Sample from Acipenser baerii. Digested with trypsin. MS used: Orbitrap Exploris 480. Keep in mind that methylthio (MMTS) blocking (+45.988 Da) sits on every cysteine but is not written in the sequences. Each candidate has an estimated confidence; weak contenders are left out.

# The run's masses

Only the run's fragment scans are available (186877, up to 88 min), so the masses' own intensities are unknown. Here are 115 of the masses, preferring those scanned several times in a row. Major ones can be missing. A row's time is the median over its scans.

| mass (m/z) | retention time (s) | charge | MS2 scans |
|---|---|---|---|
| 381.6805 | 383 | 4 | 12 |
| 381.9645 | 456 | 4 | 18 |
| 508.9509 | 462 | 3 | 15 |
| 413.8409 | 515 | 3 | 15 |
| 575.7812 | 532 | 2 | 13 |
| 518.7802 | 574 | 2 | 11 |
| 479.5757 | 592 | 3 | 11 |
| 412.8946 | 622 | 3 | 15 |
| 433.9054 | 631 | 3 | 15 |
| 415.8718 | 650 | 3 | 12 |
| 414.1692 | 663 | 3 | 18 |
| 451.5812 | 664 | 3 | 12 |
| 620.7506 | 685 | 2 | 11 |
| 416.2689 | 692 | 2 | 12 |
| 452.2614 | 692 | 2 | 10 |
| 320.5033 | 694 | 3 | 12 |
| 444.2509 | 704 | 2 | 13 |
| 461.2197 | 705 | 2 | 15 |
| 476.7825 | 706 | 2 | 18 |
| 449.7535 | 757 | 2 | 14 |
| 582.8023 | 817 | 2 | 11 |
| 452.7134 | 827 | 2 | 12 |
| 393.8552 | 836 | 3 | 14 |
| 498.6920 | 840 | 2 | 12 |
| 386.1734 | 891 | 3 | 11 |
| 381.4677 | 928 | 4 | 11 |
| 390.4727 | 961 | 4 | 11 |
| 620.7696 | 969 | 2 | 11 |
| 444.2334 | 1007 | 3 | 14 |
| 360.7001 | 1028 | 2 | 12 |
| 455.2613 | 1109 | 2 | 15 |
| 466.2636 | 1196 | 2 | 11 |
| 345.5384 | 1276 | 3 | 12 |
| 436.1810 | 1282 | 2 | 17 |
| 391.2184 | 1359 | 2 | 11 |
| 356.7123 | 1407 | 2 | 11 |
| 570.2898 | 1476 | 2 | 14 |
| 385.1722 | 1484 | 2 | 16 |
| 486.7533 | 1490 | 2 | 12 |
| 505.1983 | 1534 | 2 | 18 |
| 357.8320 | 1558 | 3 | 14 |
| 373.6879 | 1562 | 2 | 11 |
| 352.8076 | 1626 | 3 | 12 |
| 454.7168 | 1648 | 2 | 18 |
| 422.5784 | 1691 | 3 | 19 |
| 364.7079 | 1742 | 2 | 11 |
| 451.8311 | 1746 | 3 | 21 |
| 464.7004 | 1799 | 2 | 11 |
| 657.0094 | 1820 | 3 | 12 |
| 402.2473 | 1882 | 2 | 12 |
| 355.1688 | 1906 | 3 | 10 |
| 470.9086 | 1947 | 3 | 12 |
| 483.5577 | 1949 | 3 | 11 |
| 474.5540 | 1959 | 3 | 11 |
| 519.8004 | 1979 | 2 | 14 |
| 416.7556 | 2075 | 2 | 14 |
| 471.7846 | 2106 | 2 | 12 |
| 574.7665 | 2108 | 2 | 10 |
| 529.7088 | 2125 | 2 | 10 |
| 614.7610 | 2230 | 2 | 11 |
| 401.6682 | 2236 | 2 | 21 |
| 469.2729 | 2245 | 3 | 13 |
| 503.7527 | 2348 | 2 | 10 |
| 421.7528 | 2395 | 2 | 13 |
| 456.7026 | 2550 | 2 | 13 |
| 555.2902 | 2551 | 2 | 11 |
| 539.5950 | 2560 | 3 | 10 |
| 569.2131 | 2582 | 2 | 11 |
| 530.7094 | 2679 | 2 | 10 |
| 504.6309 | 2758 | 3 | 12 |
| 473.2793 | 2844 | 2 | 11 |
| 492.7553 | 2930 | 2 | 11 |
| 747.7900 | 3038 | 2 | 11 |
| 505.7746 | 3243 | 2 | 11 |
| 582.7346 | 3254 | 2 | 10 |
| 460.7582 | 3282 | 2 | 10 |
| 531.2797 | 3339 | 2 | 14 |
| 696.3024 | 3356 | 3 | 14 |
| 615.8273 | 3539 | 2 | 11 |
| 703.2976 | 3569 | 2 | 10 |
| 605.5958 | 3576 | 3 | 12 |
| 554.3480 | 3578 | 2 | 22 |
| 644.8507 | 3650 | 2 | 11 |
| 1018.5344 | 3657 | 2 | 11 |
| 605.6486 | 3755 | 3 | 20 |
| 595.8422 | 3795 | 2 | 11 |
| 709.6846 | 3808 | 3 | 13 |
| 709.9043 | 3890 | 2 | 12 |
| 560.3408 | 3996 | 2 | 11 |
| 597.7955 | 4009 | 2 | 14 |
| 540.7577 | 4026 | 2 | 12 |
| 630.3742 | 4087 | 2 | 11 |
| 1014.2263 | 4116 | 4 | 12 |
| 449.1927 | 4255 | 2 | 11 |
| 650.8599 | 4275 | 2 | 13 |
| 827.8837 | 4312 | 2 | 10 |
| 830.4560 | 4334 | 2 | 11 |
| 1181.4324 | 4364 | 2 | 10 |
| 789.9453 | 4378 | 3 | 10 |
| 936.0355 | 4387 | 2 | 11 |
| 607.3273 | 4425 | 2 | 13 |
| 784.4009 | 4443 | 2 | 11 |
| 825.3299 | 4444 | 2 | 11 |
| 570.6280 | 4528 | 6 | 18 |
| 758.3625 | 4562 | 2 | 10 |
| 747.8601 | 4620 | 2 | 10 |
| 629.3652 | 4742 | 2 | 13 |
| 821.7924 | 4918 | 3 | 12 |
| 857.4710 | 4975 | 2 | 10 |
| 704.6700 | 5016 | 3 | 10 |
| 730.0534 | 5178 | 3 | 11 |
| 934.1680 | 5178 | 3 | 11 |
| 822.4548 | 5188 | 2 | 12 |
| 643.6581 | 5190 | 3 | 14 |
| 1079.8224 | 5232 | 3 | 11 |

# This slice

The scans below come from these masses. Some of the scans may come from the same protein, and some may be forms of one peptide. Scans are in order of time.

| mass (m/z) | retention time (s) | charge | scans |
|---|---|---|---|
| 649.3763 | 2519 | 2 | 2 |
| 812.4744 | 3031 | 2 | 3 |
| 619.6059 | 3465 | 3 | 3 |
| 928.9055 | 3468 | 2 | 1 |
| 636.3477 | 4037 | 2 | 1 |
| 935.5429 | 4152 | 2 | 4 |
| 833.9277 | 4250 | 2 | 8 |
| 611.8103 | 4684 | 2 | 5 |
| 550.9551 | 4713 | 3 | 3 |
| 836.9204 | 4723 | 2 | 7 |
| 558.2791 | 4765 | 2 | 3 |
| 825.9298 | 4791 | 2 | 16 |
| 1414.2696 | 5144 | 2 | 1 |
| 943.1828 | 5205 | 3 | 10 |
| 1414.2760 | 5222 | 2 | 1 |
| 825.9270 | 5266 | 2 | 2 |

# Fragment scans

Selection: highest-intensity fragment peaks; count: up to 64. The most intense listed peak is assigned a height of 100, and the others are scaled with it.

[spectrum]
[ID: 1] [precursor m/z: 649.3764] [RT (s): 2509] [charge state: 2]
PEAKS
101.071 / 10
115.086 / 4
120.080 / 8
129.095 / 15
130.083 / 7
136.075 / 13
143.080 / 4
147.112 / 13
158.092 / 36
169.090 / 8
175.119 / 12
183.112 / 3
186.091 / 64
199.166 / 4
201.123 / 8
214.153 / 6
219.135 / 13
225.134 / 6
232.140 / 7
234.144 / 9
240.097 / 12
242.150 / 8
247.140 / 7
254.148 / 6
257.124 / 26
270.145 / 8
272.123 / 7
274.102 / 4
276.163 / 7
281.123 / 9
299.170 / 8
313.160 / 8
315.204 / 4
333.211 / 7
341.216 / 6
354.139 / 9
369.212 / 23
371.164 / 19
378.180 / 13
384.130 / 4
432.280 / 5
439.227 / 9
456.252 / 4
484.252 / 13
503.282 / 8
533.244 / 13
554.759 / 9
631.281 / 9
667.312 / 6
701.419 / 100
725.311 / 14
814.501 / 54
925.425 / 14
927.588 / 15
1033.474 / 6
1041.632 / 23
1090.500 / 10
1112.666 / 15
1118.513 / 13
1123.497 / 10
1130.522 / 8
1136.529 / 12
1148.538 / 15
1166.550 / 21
Best match: NAANILPTAVVSK [0.99]
Marked peaks: 115.086 = internal AA-CO, 143.080 = internal AA, 147.112 = y1, 158.092 = a2, 234.144 = y2, 240.097 = b3-NH3, 257.124 = b3, 270.145 = internal PTA, 299.170 = internal ANI, 315.204 = y3-H2O, 333.211 = y3, 341.216 = internal NIL, 354.139 = b4-NH3, 369.212 = internal PTAV, 371.164 = b4, 432.280 = y4, 456.252 = a5, 484.252 = b5, 701.419 = y7, 814.501 = y8, 927.588 = y9, 1041.632 = y10, 1112.666 = y11

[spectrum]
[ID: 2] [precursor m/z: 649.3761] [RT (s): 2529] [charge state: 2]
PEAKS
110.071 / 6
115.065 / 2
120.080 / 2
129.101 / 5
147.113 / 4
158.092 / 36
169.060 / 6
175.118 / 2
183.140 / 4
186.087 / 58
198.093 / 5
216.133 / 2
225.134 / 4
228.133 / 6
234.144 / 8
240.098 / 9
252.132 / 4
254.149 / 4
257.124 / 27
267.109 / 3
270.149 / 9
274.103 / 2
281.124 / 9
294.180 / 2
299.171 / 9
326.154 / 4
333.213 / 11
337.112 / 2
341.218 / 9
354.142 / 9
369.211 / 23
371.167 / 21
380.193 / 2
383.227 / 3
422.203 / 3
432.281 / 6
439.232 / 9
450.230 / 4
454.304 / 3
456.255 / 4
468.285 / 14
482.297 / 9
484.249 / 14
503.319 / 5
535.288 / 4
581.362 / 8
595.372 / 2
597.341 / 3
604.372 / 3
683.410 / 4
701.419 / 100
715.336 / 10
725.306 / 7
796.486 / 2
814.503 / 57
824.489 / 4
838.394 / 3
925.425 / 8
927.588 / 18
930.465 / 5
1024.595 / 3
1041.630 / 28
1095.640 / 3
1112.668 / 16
Same precursor as scan 1 and at about the same time. Recurring here: scan 1's y2, y3, y4, y7, y8, y9, y10 and y11.
Best match: NAANILPTAVVSK [0.99]
Marked peaks: 129.101 = y1-H2O, 147.113 = y1, 158.092 = a2, 169.060 = b2-NH3, 186.087 = b2, 216.133 = y2-H2O, 228.133 = internal NI, 234.144 = y2, 240.098 = b3-NH3, 257.124 = b3, 299.171 = internal ANI, 333.213 = y3, 341.218 = internal NIL, 354.142 = b4-NH3, 369.211 = internal PTAV, 371.167 = b4, 383.227 = internal LPTA, 432.281 = y4, 456.255 = a5, 468.285 = internal PTAVV, 484.249 = b5, 503.319 = y5, 597.341 = b6, 604.372 = y6, 683.410 = y7-H2O, 701.419 = y7, 796.486 = y8-H2O, 814.503 = y8, 927.588 = y9, 1024.595 = y10-NH3, 1041.630 = y10, 1095.640 = y11-NH3, 1112.668 = y11

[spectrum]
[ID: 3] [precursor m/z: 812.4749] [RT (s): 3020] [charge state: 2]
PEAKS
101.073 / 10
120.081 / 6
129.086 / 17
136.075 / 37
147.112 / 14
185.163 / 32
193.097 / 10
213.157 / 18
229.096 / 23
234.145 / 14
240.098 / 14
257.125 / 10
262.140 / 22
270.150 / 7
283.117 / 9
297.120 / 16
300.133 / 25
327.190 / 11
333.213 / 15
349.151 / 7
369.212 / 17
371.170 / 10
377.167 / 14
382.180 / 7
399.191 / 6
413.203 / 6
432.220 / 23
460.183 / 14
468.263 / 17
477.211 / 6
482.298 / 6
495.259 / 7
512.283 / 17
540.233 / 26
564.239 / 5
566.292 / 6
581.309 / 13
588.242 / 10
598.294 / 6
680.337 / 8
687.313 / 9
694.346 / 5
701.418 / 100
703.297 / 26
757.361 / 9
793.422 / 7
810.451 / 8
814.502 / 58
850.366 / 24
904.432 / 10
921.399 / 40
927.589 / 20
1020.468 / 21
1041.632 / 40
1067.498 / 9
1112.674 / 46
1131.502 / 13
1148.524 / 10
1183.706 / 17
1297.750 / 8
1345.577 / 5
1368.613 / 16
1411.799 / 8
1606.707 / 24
Relative to scan 1, this peptide measures about 326.20 Da heavier. Shared peaks include that scan's y1, y2, y3, y7, y8, y9, y10 and y11. Moved by the same mass: scan 1's b5 to 810.451 (b8 here).
Best match: VINNAANILPTAVVSK [0.99]
Marked peaks: 147.112 = y1, 185.163 = a2, 213.157 = b2, 234.145 = y2, 257.125 = internal NAA, 300.133 = internal NNA, 333.213 = y3, 369.212 = internal PTAV, 371.170 = internal NNAA, 495.259 = b5-NH3, 512.283 = b5, 566.292 = b6-NH3, 680.337 = b7-NH3, 701.418 = y7, 793.422 = b8-NH3, 810.451 = b8, 814.502 = y8, 927.589 = y9, 1041.632 = y10, 1112.674 = y11, 1183.706 = y12, 1297.750 = y13, 1411.799 = y14

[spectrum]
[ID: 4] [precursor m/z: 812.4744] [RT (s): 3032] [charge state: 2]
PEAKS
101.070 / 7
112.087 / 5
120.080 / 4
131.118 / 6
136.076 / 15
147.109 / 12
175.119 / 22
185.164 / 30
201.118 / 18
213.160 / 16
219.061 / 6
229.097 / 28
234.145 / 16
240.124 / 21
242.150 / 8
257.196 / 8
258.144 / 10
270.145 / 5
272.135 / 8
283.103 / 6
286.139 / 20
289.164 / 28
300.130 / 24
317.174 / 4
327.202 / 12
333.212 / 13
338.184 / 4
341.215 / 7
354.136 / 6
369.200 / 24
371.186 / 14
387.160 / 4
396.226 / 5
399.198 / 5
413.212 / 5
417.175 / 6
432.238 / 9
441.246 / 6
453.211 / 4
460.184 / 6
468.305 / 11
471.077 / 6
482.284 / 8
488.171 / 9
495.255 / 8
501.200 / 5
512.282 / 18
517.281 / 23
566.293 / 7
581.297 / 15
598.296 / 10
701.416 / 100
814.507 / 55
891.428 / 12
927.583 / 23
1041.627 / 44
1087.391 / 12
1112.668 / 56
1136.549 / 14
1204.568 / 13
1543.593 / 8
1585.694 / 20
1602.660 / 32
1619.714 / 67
The same precursor as scan 3 and at about the same time. The peaks in common include that scan's b5, y2, y3, y7, y8, y9, y10 and y11.
Best match: VINNAANILPTAVVSK [0.99]
Marked peaks: 185.164 = a2, 213.160 = b2, 234.145 = y2, 270.145 = internal PTA, 300.130 = internal NNA, 327.202 = b3, 333.212 = y3, 341.215 = internal NIL, 413.212 = internal INNA, 441.246 = b4, 495.255 = b5-NH3, 512.282 = b5, 566.293 = b6-NH3, 701.416 = y7, 814.507 = y8, 927.583 = y9, 1041.627 = y10, 1112.668 = y11

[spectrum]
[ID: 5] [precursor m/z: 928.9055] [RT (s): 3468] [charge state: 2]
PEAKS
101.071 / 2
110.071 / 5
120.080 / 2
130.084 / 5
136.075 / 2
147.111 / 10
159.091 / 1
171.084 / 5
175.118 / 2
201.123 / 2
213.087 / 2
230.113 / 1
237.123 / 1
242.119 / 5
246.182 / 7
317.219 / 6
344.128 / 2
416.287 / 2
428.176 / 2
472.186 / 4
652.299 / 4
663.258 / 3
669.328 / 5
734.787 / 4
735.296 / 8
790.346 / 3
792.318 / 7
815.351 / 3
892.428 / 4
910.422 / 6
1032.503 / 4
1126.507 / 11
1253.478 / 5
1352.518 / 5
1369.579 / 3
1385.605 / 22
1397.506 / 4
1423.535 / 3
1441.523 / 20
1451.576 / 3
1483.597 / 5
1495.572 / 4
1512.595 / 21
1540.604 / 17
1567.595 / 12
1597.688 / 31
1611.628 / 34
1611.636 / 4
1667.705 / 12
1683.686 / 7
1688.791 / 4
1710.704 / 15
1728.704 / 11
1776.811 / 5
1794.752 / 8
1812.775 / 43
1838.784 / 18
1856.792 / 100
Best match: none found

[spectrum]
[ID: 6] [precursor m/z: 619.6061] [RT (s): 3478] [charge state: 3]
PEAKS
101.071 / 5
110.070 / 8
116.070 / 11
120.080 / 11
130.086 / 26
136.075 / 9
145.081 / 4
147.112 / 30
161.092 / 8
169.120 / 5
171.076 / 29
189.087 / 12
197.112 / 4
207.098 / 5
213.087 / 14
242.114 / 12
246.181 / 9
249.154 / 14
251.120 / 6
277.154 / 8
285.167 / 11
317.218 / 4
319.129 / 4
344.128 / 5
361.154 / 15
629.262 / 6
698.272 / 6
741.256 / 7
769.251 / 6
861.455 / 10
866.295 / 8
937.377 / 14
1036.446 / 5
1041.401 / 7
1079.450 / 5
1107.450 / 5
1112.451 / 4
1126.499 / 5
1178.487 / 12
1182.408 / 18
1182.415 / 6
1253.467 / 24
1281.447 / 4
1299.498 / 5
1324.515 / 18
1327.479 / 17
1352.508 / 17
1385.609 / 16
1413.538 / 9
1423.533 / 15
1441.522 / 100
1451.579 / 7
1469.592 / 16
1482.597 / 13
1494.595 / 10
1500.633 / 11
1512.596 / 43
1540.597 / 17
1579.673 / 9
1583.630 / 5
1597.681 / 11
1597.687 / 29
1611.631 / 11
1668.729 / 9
Best match: STAPDMQPVAAACNVAVK + a calcium ion in place of two protons (+37.947 Da) (site open) [0.90]
Marked peaks: 101.071 = imm Q, 130.086 = y1-NH3, 147.112 = y1, 161.092 = a2, 171.076 = b2-H2O, 189.087 = b2, 242.114 = b3-H2O, 246.181 = y2, 317.218 = y3, 741.256 = a7, 769.251 = b7, 866.295 = b8, 1079.450 = a11, 1107.450 = b11, 1178.487 = b12, 1327.479 = b13, 1441.522 = b14, 1500.633 = y14, 1512.596 = a15, 1540.597 = b15, 1579.673 = y15-H2O, 1583.630 = a16, 1597.687 = y15, 1611.631 = b16, 1668.729 = y16

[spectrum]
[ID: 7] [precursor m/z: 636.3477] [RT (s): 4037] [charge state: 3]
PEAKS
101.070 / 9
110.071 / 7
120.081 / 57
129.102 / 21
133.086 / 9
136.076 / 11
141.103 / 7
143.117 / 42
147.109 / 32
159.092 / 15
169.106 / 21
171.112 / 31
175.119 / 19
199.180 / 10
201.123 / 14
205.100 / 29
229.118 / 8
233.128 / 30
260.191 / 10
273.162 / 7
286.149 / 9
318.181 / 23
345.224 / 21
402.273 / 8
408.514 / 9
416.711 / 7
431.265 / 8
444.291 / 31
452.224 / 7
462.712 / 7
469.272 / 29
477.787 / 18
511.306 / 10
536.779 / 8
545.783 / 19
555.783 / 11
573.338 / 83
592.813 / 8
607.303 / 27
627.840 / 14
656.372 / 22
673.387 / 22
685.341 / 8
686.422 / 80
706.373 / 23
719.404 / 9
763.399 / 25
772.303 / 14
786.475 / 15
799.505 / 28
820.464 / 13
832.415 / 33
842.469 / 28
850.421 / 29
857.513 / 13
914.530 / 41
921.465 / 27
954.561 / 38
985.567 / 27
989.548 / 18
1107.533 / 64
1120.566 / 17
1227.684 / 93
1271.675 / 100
Best match: VRGYMVGSAADLLEVGLR as its M+1 isotope [0.99]
Marked peaks: 120.081 = b2-NH3++, 136.076 = imm Y, 143.117 = internal GL-CO, 171.112 = internal GL, 175.119 = y1, 201.123 = internal DL-CO, 229.118 = internal DL, 345.224 = y3, 416.711 = b8-H2O++, 444.291 = y4, 452.224 = b9-H2O++, 573.338 = y5, 607.303 = b5, 686.422 = y6, 706.373 = b6, 763.399 = b7, 799.505 = y7, 832.415 = b8-H2O, 850.421 = b8, 914.530 = y8, 921.465 = b9, 985.567 = y9, 1107.533 = b11

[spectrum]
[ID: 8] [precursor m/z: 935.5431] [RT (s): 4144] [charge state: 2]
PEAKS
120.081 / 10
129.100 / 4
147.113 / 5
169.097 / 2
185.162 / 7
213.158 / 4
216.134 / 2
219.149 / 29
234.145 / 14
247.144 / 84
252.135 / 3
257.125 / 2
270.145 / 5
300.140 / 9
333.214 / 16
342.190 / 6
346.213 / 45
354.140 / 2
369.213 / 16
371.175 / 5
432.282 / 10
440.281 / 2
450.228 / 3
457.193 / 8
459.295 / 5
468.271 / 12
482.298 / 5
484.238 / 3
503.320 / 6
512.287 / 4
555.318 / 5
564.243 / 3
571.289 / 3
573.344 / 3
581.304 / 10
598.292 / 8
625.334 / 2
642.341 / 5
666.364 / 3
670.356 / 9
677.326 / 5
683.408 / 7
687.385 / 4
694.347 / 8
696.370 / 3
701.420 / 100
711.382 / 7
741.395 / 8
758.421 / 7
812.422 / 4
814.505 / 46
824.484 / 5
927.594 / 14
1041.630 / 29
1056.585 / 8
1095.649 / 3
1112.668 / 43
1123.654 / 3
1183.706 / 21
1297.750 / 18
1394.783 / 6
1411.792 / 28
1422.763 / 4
Compared with scan 3, this peptide measures about 246.14 Da heavier. Shared peaks include scan 3's y7, y8, y9, y10, y11, y12, y13 and y14. Shifted by that mass: that scan's b2 to 459.295 (b4 here), b5 to 758.421 (b7 here), b8 to 1056.585 (b10 here).
Best match: VFVINNAANILPTAVVSK [0.99]
Marked peaks: 120.081 = imm F, 147.113 = y1, 213.158 = internal VI, 216.134 = y2-H2O, 219.149 = a2, 234.145 = y2, 247.144 = b2, 252.135 = internal PTA-H2O, 257.125 = internal NAA, 270.145 = internal PTA, 333.214 = y3, 346.213 = b3, 369.213 = internal PTAV, 432.282 = y4, 459.295 = b4, 503.320 = y5, 555.318 = internal PTAVVS, 573.344 = b5, 670.356 = b6-NH3, 683.408 = y7-H2O, 687.385 = b6, 701.420 = y7, 741.395 = b7-NH3, 758.421 = b7, 814.505 = y8, 927.594 = y9, 1041.630 = y10, 1056.585 = b10, 1095.649 = y11-NH3, 1112.668 = y11, 1183.706 = y12, 1297.750 = y13, 1411.792 = y14

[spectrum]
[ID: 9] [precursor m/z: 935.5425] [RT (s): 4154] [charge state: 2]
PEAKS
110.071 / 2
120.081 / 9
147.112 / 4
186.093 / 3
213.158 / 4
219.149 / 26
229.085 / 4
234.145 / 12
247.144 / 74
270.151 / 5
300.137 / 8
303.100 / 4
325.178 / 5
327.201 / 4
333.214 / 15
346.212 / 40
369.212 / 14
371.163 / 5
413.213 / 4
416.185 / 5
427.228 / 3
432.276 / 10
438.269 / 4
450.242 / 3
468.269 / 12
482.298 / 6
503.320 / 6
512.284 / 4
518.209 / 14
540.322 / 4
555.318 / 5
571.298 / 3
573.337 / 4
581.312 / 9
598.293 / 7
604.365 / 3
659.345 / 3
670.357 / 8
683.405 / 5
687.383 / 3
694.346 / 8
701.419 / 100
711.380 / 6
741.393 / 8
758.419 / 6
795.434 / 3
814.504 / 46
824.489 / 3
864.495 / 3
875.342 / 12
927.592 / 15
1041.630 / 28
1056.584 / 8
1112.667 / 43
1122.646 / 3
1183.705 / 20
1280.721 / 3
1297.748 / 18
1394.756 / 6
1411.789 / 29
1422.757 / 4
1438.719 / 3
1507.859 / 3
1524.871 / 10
Same precursor as scan 8 and at about the same time. Recurring here: scan 8's y7, y8, y9, y10, y11, y12, y13 and y14.
Best match: VFVINNAANILPTAVVSK [0.99]
Marked peaks: 120.081 = imm F, 147.112 = y1, 213.158 = internal VI, 219.149 = a2, 234.145 = y2, 247.144 = b2, 327.201 = internal VIN, 333.214 = y3, 346.212 = b3, 369.212 = internal PTAV, 413.213 = internal INNA, 438.269 = internal NILP, 503.320 = y5, 555.318 = internal PTAVVS, 573.337 = b5, 604.365 = y6, 670.357 = b6-NH3, 683.405 = y7-H2O, 687.383 = b6, 701.419 = y7, 741.393 = b7-NH3, 758.419 = b7, 814.504 = y8, 927.592 = y9, 1041.630 = y10, 1056.584 = b10, 1112.667 = y11, 1183.705 = y12, 1280.721 = y13-NH3, 1297.748 = y13, 1394.756 = y14-NH3, 1411.789 = y14, 1507.859 = y15-NH3, 1524.871 = y15

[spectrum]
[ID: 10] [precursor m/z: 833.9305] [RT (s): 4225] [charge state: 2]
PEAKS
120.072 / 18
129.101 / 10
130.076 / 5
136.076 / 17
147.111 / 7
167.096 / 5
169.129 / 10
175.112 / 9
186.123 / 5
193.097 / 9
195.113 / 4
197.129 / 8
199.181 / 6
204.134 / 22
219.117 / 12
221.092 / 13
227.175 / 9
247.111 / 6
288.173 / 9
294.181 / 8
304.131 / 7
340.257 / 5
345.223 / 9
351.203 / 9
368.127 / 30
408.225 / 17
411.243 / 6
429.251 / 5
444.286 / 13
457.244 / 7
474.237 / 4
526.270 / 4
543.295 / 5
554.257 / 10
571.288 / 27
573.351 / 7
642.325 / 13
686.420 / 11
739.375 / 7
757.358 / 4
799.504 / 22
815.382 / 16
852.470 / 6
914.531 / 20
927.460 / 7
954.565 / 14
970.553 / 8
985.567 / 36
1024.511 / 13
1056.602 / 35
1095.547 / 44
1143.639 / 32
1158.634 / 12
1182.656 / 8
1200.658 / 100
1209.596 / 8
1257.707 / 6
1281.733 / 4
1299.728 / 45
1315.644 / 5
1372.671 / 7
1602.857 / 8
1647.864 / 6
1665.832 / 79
Best match: GYM(+15.99)VGSAADLLEVGLR [0.99]
Marked peaks: 136.076 = imm Y, 193.097 = a2, 199.181 = internal LL-CO, 219.117 = internal M(+15.99)V-CO, 221.092 = b2, 227.175 = internal LL, 247.111 = internal M(+15.99)V, 304.131 = b3-CH4SO, 345.223 = y3, 368.127 = b3, 686.420 = y6, 799.504 = y7, 914.531 = y8, 985.567 = y9, 1056.602 = y10, 1143.639 = y11, 1182.656 = y12-H2O, 1200.658 = y12, 1299.728 = y13, 1315.644 = b14-CH4SO

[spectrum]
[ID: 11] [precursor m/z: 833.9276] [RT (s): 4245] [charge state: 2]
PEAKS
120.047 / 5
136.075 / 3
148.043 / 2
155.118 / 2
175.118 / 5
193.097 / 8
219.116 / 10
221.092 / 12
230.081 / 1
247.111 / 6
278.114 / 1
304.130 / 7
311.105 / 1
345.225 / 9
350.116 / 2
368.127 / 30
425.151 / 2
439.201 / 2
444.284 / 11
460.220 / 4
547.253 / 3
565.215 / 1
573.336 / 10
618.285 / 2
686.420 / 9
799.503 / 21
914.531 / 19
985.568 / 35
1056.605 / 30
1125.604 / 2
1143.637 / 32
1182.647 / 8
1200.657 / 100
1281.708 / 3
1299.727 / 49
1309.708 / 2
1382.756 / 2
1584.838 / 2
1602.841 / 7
Same precursor as scan 10 and at about the same time. Shared peaks include scan 10's y6, y7, y8, y9, y10, y11, y12 and y13.
Best match: GYM(+15.99)VGSAADLLEVGLR [0.99]
Marked peaks: 136.075 = imm Y, 175.118 = y1, 193.097 = a2, 219.116 = internal M(+15.99)V-CO, 221.092 = b2, 247.111 = internal M(+15.99)V, 304.130 = b3-CH4SO, 311.105 = internal YM(+15.99), 345.225 = y3, 350.116 = b3-H2O, 368.127 = b3, 460.220 = b5-CH4SO, 547.253 = b6-CH4SO, 573.336 = y5, 618.285 = b7-CH4SO, 686.420 = y6, 799.503 = y7, 914.531 = y8, 985.568 = y9, 1056.605 = y10, 1143.637 = y11, 1182.647 = y12-H2O, 1200.657 = y12, 1281.708 = y13-H2O, 1299.727 = y13, 1382.756 = y14-CH4SO

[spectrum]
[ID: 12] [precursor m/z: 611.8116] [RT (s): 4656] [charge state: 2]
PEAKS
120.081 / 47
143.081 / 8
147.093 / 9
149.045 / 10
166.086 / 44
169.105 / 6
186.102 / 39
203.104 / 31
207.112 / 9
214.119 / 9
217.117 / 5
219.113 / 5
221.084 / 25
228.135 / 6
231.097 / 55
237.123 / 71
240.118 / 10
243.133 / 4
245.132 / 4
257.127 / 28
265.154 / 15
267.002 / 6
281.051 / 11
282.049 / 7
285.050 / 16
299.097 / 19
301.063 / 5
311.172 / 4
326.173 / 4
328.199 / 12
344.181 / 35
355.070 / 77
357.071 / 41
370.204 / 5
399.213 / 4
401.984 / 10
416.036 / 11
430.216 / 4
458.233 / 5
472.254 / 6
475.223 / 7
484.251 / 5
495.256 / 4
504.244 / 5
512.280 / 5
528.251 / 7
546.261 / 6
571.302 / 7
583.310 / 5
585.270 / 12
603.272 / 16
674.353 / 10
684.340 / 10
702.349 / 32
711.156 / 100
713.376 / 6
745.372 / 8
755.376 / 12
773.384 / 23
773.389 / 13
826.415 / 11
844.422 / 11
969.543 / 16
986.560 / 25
Best match: TELMAGVAANVF [0.99]
Marked peaks: 120.081 = imm F, 166.086 = y1, 203.104 = a2, 228.135 = internal AGV, 231.097 = b2, 265.154 = y2, 326.173 = b3-H2O, 344.181 = b3, 475.223 = b4, 504.244 = y5-NH3, 528.251 = b5-H2O, 546.261 = b5, 585.270 = b6-H2O, 674.353 = a7, 684.340 = b7-H2O, 702.349 = b7, 755.376 = b8-H2O, 773.384 = b8, 826.415 = b9-H2O, 844.422 = b9

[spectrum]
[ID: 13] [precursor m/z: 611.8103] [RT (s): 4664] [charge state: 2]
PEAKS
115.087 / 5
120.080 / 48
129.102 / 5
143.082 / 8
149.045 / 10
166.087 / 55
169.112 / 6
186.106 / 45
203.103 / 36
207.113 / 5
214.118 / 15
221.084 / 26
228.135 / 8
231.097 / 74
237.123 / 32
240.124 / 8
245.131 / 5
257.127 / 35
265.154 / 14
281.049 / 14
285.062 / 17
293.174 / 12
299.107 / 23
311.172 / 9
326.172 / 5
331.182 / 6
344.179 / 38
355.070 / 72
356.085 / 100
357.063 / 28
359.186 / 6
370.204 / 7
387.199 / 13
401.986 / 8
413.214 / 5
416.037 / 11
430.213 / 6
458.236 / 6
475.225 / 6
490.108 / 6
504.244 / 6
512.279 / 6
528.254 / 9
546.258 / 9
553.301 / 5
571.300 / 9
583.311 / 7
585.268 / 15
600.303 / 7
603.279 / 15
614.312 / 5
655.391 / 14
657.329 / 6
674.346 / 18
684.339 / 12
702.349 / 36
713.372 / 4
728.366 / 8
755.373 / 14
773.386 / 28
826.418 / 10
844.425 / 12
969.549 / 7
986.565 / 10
The same precursor as scan 12 and at about the same time. Shared peaks include that scan's b3, b4, b5, b7, b8, b9, y1 and y2.
Best match: TELMAGVAANVF [0.99]
Marked peaks: 120.080 = imm F, 166.087 = y1, 203.103 = a2, 228.135 = internal AGV, 231.097 = b2, 265.154 = y2, 326.172 = b3-H2O, 344.179 = b3, 475.225 = b4, 504.244 = y5-NH3, 528.254 = b5-H2O, 546.258 = b5, 585.268 = b6-H2O, 603.279 = b6, 684.339 = b7-H2O, 702.349 = b7, 755.373 = b8-H2O, 773.386 = b8, 826.418 = b9-H2O, 844.425 = b9

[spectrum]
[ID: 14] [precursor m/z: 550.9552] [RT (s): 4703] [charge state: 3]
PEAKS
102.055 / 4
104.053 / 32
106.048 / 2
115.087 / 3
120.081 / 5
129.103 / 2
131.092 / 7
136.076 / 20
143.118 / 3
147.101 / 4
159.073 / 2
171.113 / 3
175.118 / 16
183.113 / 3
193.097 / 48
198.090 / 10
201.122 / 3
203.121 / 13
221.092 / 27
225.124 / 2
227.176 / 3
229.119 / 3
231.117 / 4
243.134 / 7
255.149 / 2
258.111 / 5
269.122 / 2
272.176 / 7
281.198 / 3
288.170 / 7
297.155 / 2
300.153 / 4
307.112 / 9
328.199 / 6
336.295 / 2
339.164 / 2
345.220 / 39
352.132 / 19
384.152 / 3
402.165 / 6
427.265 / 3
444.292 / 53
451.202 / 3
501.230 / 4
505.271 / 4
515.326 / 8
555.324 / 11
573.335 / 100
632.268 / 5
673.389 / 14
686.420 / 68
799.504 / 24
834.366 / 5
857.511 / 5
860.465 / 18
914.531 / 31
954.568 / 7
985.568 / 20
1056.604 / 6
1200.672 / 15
Against scan 11, the neutral mass is about 16.00 Da lighter. Recurring here: that scan's y1, y3, y5, y6, y7, y8, y9 and y10. Moved by the same mass: that scan's b3 to 352.132.
Best match: GYMVGSAADLLEVGLR [0.99]
Marked peaks: 102.055 = imm E, 104.053 = imm M, 136.076 = imm Y, 143.118 = internal GL-CO, 171.113 = internal GL, 175.118 = y1, 193.097 = a2, 201.122 = internal DL-CO, 203.121 = internal MV-CO, 221.092 = b2, 225.124 = internal LE-H2O, 227.176 = internal LL, 229.119 = internal DL, 231.117 = internal MV, 243.134 = internal LE, 300.153 = internal ADL, 328.199 = y3-NH3, 345.220 = y3, 352.132 = b3, 427.265 = y4-NH3, 444.292 = y4, 451.202 = b4, 555.324 = y5-H2O, 573.335 = y5, 686.420 = y6, 799.504 = y7, 914.531 = y8, 985.568 = y9, 1056.604 = y10

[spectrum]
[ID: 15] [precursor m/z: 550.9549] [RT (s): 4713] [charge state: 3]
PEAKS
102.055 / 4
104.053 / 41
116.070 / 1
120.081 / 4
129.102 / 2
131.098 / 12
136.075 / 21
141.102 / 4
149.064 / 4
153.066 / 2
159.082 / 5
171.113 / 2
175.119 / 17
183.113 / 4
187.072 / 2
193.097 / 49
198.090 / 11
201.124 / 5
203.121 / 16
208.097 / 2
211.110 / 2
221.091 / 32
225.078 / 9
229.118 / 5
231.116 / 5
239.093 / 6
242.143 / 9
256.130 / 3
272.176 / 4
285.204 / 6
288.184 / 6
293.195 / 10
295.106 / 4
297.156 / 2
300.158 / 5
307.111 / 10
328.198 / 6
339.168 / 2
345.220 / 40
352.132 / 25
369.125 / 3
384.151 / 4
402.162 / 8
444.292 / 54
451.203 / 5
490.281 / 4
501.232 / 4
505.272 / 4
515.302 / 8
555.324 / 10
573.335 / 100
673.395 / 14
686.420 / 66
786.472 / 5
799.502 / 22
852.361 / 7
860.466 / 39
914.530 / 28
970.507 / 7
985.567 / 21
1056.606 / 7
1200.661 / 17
The same precursor as scan 14 and at about the same time. Shared peaks include scan 14's y1, y4, y5, y6, y7, y8, y9 and y10.
Best match: GYMVGSAADLLEVGLR [0.99]
Marked peaks: 102.055 = imm E, 104.053 = imm M, 136.075 = imm Y, 171.113 = internal GL, 175.119 = y1, 187.072 = internal AD, 193.097 = a2, 201.124 = internal DL-CO, 203.121 = internal MV-CO, 221.091 = b2, 229.118 = internal DL, 231.116 = internal MV, 328.198 = y3-NH3, 352.132 = b3, 444.292 = y4, 451.203 = b4, 555.324 = y5-H2O, 573.335 = y5, 686.420 = y6, 799.502 = y7, 852.361 = b9, 914.530 = y8, 985.567 = y9, 1056.606 = y10, 1200.661 = y12

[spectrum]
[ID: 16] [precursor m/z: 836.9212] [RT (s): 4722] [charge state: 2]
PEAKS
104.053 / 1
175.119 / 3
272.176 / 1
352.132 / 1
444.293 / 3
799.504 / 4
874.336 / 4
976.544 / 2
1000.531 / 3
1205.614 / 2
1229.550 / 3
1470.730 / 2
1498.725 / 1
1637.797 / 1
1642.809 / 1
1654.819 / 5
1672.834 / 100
Best match: GYMVGSAADLLEVGLR and a sodium ion in place of a proton (+21.982 Da), position not fixed by the fragments [0.40]
Marked peaks: 104.053 = imm M, 175.119 = y1, 352.132 = b3, 444.293 = y4, 799.504 = y7, 874.336 = b9, 1205.614 = y12-NH3, 1229.550 = b12, 1470.730 = a15, 1498.725 = b15, 1672.834 = p

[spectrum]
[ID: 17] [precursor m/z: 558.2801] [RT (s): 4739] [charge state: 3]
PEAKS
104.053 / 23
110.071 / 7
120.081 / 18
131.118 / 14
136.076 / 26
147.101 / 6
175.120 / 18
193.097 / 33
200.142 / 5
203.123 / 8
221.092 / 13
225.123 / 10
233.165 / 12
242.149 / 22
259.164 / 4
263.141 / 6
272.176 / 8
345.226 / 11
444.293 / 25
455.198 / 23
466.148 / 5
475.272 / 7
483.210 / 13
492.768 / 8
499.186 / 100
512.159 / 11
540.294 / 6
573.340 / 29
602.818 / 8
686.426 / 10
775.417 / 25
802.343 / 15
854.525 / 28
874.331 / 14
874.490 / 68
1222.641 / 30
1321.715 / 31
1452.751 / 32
Relative to scan 14, the neutral mass is about 21.97 Da heavier. The peaks in common include scan 14's b2, y1, y3, y4, y5 and y6.
Best match: GYMVGSAADLLEVGLR, carrying a sodium ion in place of a proton (+21.982 Da) at an undetermined site [0.90]
Marked peaks: 104.053 = imm M, 136.076 = imm Y, 175.120 = y1, 193.097 = a2, 221.092 = b2, 345.226 = y3, 444.293 = y4, 573.340 = y5, 602.818 = y12-H2O++, 686.426 = y6, 874.331 = b9, 1222.641 = y12, 1321.715 = y13, 1452.751 = y14

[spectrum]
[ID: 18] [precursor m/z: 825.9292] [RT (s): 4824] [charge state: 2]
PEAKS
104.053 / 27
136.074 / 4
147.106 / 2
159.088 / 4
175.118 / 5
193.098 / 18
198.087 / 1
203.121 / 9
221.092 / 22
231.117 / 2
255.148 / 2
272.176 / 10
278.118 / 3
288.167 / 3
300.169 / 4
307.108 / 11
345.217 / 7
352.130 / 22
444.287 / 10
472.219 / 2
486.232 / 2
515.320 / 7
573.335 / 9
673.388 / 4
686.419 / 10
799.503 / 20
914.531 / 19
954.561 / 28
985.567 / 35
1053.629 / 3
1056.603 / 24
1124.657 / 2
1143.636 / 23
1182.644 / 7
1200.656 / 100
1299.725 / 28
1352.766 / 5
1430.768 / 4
The same neutral mass as scan 14, in a different charge state, but 2 min later. Shared peaks include that scan's b3, y1, y5, y6, y7, y8, y9 and y10.
Best match: GYMVGSAADLLEVGLR [0.99]
Marked peaks: 104.053 = imm M, 136.074 = imm Y, 175.118 = y1, 193.098 = a2, 203.121 = internal MV-CO, 221.092 = b2, 231.117 = internal MV, 352.130 = b3, 573.335 = y5, 686.419 = y6, 799.503 = y7, 914.531 = y8, 985.567 = y9, 1056.603 = y10, 1143.636 = y11, 1182.644 = y12-H2O, 1200.656 = y12, 1299.725 = y13, 1430.768 = y14

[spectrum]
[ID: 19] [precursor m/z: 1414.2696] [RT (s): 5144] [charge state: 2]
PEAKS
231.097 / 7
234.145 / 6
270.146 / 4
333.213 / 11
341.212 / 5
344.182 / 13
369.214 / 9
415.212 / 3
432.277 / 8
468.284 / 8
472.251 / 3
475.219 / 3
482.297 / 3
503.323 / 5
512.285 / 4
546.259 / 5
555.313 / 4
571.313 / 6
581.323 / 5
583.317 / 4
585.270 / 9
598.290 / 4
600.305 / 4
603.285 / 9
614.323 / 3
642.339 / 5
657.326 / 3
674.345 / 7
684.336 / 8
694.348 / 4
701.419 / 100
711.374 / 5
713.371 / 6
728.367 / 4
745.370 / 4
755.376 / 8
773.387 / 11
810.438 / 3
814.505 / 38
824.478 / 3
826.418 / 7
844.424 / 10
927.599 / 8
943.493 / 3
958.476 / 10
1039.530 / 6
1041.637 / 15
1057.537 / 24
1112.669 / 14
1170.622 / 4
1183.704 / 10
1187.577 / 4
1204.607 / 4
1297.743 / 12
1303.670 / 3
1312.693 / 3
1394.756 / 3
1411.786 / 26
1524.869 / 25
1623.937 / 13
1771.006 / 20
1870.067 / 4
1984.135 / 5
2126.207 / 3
Relative to scan 8, this peptide measures about 957.45 Da heavier. Recurring here: that scan's y7, y8, y9, y10, y11, y12, y13 and y14. Moved by the same mass: scan 8's b2 to 1204.607 (b12 here), b3 to 1303.670 (b13 here).
Best match: TELMAGVAANVFVINNAANILPTAVVSK [0.99]
Marked peaks: 231.097 = b2, 234.145 = y2, 270.146 = internal PTA, 333.213 = y3, 344.182 = b3, 369.214 = internal PTAV, 432.277 = y4, 468.284 = internal PTAVV, 475.219 = b4, 503.323 = y5, 546.259 = b5, 555.313 = internal PTAVVS, 585.270 = b6-H2O, 603.285 = b6, 684.336 = b7-H2O, 701.419 = y7, 755.376 = b8-H2O, 773.387 = b8, 814.505 = y8, 826.418 = b9-H2O, 844.424 = b9, 927.599 = y9, 958.476 = b10, 1039.530 = b11-H2O, 1041.637 = y10, 1057.537 = b11, 1112.669 = y11, 1183.704 = y12, 1187.577 = b12-NH3, 1204.607 = b12, 1297.743 = y13, 1303.670 = b13, 1394.756 = y14-NH3, 1411.786 = y14, 1524.869 = y15, 1623.937 = y16, 1771.006 = y17, 1870.067 = y18, 1984.135 = y19, 2126.207 = y21

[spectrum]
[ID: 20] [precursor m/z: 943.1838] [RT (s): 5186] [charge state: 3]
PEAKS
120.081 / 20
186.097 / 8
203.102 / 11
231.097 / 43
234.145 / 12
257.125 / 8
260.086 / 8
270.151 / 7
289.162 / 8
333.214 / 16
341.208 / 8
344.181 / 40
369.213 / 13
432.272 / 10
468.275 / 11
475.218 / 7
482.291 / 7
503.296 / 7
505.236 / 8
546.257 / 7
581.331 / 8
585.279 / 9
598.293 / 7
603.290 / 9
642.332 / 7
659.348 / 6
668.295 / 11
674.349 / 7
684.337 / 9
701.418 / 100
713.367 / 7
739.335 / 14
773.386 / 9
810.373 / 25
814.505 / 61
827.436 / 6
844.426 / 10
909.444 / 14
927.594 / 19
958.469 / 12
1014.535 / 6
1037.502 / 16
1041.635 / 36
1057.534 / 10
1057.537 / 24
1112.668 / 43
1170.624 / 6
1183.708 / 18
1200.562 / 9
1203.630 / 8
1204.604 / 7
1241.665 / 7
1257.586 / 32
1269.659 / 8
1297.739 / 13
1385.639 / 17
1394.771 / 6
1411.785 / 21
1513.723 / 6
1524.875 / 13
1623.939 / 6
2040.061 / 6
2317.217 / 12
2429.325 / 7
The same neutral mass as scan 19, in a different charge state. Shared peaks include that scan's y9, y10, y11, y12, y13, y14, y15 and y16.
Best match: TELMAGVAANVFVINNAANILPTAVVSK [0.99]
Marked peaks: 120.081 = imm F, 203.102 = a2, 231.097 = b2, 234.145 = y2, 257.125 = internal AAN, 333.214 = y3, 344.181 = b3, 369.213 = internal PTAV, 475.218 = b4, 546.257 = b5, 585.279 = b6-H2O, 603.290 = b6, 684.337 = b7-H2O, 701.418 = y7, 773.386 = b8, 814.505 = y8, 844.426 = b9, 927.594 = y9, 958.469 = b10, 1041.635 = y10, 1057.534 = b11, 1112.668 = y11, 1183.708 = y12, 1204.604 = b12, 1297.739 = y13, 1394.771 = y14-NH3, 1411.785 = y14, 1524.875 = y15, 1623.939 = y16

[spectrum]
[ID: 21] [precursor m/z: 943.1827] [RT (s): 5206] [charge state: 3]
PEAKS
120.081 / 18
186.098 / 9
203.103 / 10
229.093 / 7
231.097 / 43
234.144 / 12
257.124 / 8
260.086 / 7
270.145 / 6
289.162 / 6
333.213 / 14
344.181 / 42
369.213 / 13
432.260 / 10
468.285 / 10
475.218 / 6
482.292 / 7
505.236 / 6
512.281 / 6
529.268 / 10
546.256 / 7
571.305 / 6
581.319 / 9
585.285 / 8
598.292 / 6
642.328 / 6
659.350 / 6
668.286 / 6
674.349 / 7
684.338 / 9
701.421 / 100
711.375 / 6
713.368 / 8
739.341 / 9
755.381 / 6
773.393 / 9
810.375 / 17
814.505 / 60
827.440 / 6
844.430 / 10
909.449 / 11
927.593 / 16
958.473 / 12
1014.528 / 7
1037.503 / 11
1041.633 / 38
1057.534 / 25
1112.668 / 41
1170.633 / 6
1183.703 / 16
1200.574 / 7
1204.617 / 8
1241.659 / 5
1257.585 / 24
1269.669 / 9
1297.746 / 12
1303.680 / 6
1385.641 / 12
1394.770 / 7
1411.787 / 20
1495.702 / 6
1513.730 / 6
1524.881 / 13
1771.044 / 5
The same neutral mass as scan 19, at another charge. Shared peaks include that scan's y9, y10, y11, y12, y13, y14, y15 and y17.
Best match: TELMAGVAANVFVINNAANILPTAVVSK [0.99]
Marked peaks: 120.081 = imm F, 203.103 = a2, 229.093 = internal NN, 231.097 = b2, 234.144 = y2, 257.124 = internal AAN, 270.145 = internal PTA, 333.213 = y3, 344.181 = b3, 369.213 = internal PTAV, 468.285 = internal PTAVV, 475.218 = b4, 546.256 = b5, 684.338 = b7-H2O, 701.421 = y7, 755.381 = b8-H2O, 773.393 = b8, 814.505 = y8, 844.430 = b9, 927.593 = y9, 958.473 = b10, 1041.633 = y10, 1057.534 = b11, 1112.668 = y11, 1183.703 = y12, 1204.617 = b12, 1297.746 = y13, 1303.680 = b13, 1394.770 = y14-NH3, 1411.787 = y14, 1524.881 = y15, 1771.044 = y17

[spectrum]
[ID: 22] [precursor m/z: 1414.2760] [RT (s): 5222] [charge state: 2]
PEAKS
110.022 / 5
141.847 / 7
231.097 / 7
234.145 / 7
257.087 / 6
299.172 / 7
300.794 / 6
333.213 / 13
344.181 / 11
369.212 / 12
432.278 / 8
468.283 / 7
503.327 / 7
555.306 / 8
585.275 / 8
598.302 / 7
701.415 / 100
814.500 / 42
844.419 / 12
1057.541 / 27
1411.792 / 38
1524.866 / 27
Same neutral mass as scan 20, at another charge. The peaks in common include that scan's b9, b11, y2, y3, y7, y8, y14 and y15.
Best match: TELMAGVAANVFVINNAANILPTAVVSK [0.90]
Marked peaks: 231.097 = b2, 234.145 = y2, 299.172 = internal ANI, 333.213 = y3, 344.181 = b3, 369.212 = internal PTAV, 432.278 = y4, 468.283 = internal PTAVV, 503.327 = y5, 585.275 = b6-H2O, 701.415 = y7, 814.500 = y8, 844.419 = b9, 1057.541 = b11, 1411.792 = y14, 1524.866 = y15

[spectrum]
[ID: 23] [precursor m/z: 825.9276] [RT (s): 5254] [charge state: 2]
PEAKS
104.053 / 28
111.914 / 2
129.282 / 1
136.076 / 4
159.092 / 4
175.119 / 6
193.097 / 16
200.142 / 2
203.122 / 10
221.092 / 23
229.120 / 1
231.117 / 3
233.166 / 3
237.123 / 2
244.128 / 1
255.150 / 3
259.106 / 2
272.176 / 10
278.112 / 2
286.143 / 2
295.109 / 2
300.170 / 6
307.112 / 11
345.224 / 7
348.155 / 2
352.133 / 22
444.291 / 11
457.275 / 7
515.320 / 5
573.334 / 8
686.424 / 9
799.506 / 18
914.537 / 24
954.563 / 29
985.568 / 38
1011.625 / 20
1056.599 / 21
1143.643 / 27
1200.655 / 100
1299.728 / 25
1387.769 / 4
The same neutral mass as scan 15, at another charge, but 9 min later. Shared peaks include that scan's y4, y5, y6, y7, y8, y9, y10 and y12.
Best match: GYMVGSAADLLEVGLR [0.99]
Marked peaks: 104.053 = imm M, 136.076 = imm Y, 175.119 = y1, 193.097 = a2, 203.122 = internal MV-CO, 221.092 = b2, 229.120 = internal DL, 231.117 = internal MV, 244.128 = internal VGS, 286.143 = internal EVG, 295.109 = internal YM, 345.224 = y3, 352.133 = b3, 444.291 = y4, 573.334 = y5, 686.424 = y6, 799.506 = y7, 914.537 = y8, 985.568 = y9, 1056.599 = y10, 1143.643 = y11, 1200.655 = y12, 1299.728 = y13

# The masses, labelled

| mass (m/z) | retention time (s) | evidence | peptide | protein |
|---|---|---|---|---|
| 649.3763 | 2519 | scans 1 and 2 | NAANILPTAVVSK | Vitellogenin (A0A662YPP2) |
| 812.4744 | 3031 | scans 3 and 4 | VINNAANILPTAVVSK | Vitellogenin (A0A662YPP2) |
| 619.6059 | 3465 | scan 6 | STAPDMQPVAAACNVAVK and a calcium ion in place of two protons (+37.947 Da), position not fixed by the fragments | Vitellogenin (A0A662YPP2) |
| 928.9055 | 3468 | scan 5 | unlabelled | - |
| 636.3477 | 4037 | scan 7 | VRGYMVGSAADLLEVGLR as its M+1 isotope | Vitellogenin (A0A662YPP2) |
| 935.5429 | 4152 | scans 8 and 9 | VFVINNAANILPTAVVSK | Vitellogenin (A0A662YPP2) |
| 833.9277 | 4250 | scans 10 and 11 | GYM(+15.99)VGSAADLLEVGLR | Vitellogenin (A0A662YPP2) |
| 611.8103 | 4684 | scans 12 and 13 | TELMAGVAANVF | Vitellogenin (A0A662YPP2) |
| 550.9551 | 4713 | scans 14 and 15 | GYMVGSAADLLEVGLR | Vitellogenin (A0A662YPP2) |
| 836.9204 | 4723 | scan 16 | GYMVGSAADLLEVGLR plus a sodium ion in place of a proton (+21.982 Da), site not determined (only a guess) | Vitellogenin (A0A662YPP2), if the peptide is right |
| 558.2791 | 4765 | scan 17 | GYMVGSAADLLEVGLR and a sodium ion in place of a proton (+21.982 Da), position not fixed by the fragments | Vitellogenin (A0A662YPP2) |
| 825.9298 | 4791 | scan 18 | GYMVGSAADLLEVGLR | Vitellogenin (A0A662YPP2) |
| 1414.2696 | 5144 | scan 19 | TELMAGVAANVFVINNAANILPTAVVSK | Vitellogenin (A0A662YPP2) |
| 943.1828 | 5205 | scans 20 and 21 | TELMAGVAANVFVINNAANILPTAVVSK | Vitellogenin (A0A662YPP2) |
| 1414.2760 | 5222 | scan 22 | TELMAGVAANVFVINNAANILPTAVVSK | Vitellogenin (A0A662YPP2) |
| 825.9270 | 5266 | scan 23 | GYMVGSAADLLEVGLR | Vitellogenin (A0A662YPP2) |

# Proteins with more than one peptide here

- Scans 1, 2, 3, 4, 6, 7, 8, 9, 10, 11, 12, 13, 14, 15, 17, 18, 19, 20, 21, 22 and 23: 8 peptides of Vitellogenin (EOD39_12989, A0A662YPP2, Acipenser ruthenus). These scans cover residues 593-610 and 634-679 of its 1635 residues. Scan 16 may belong here too.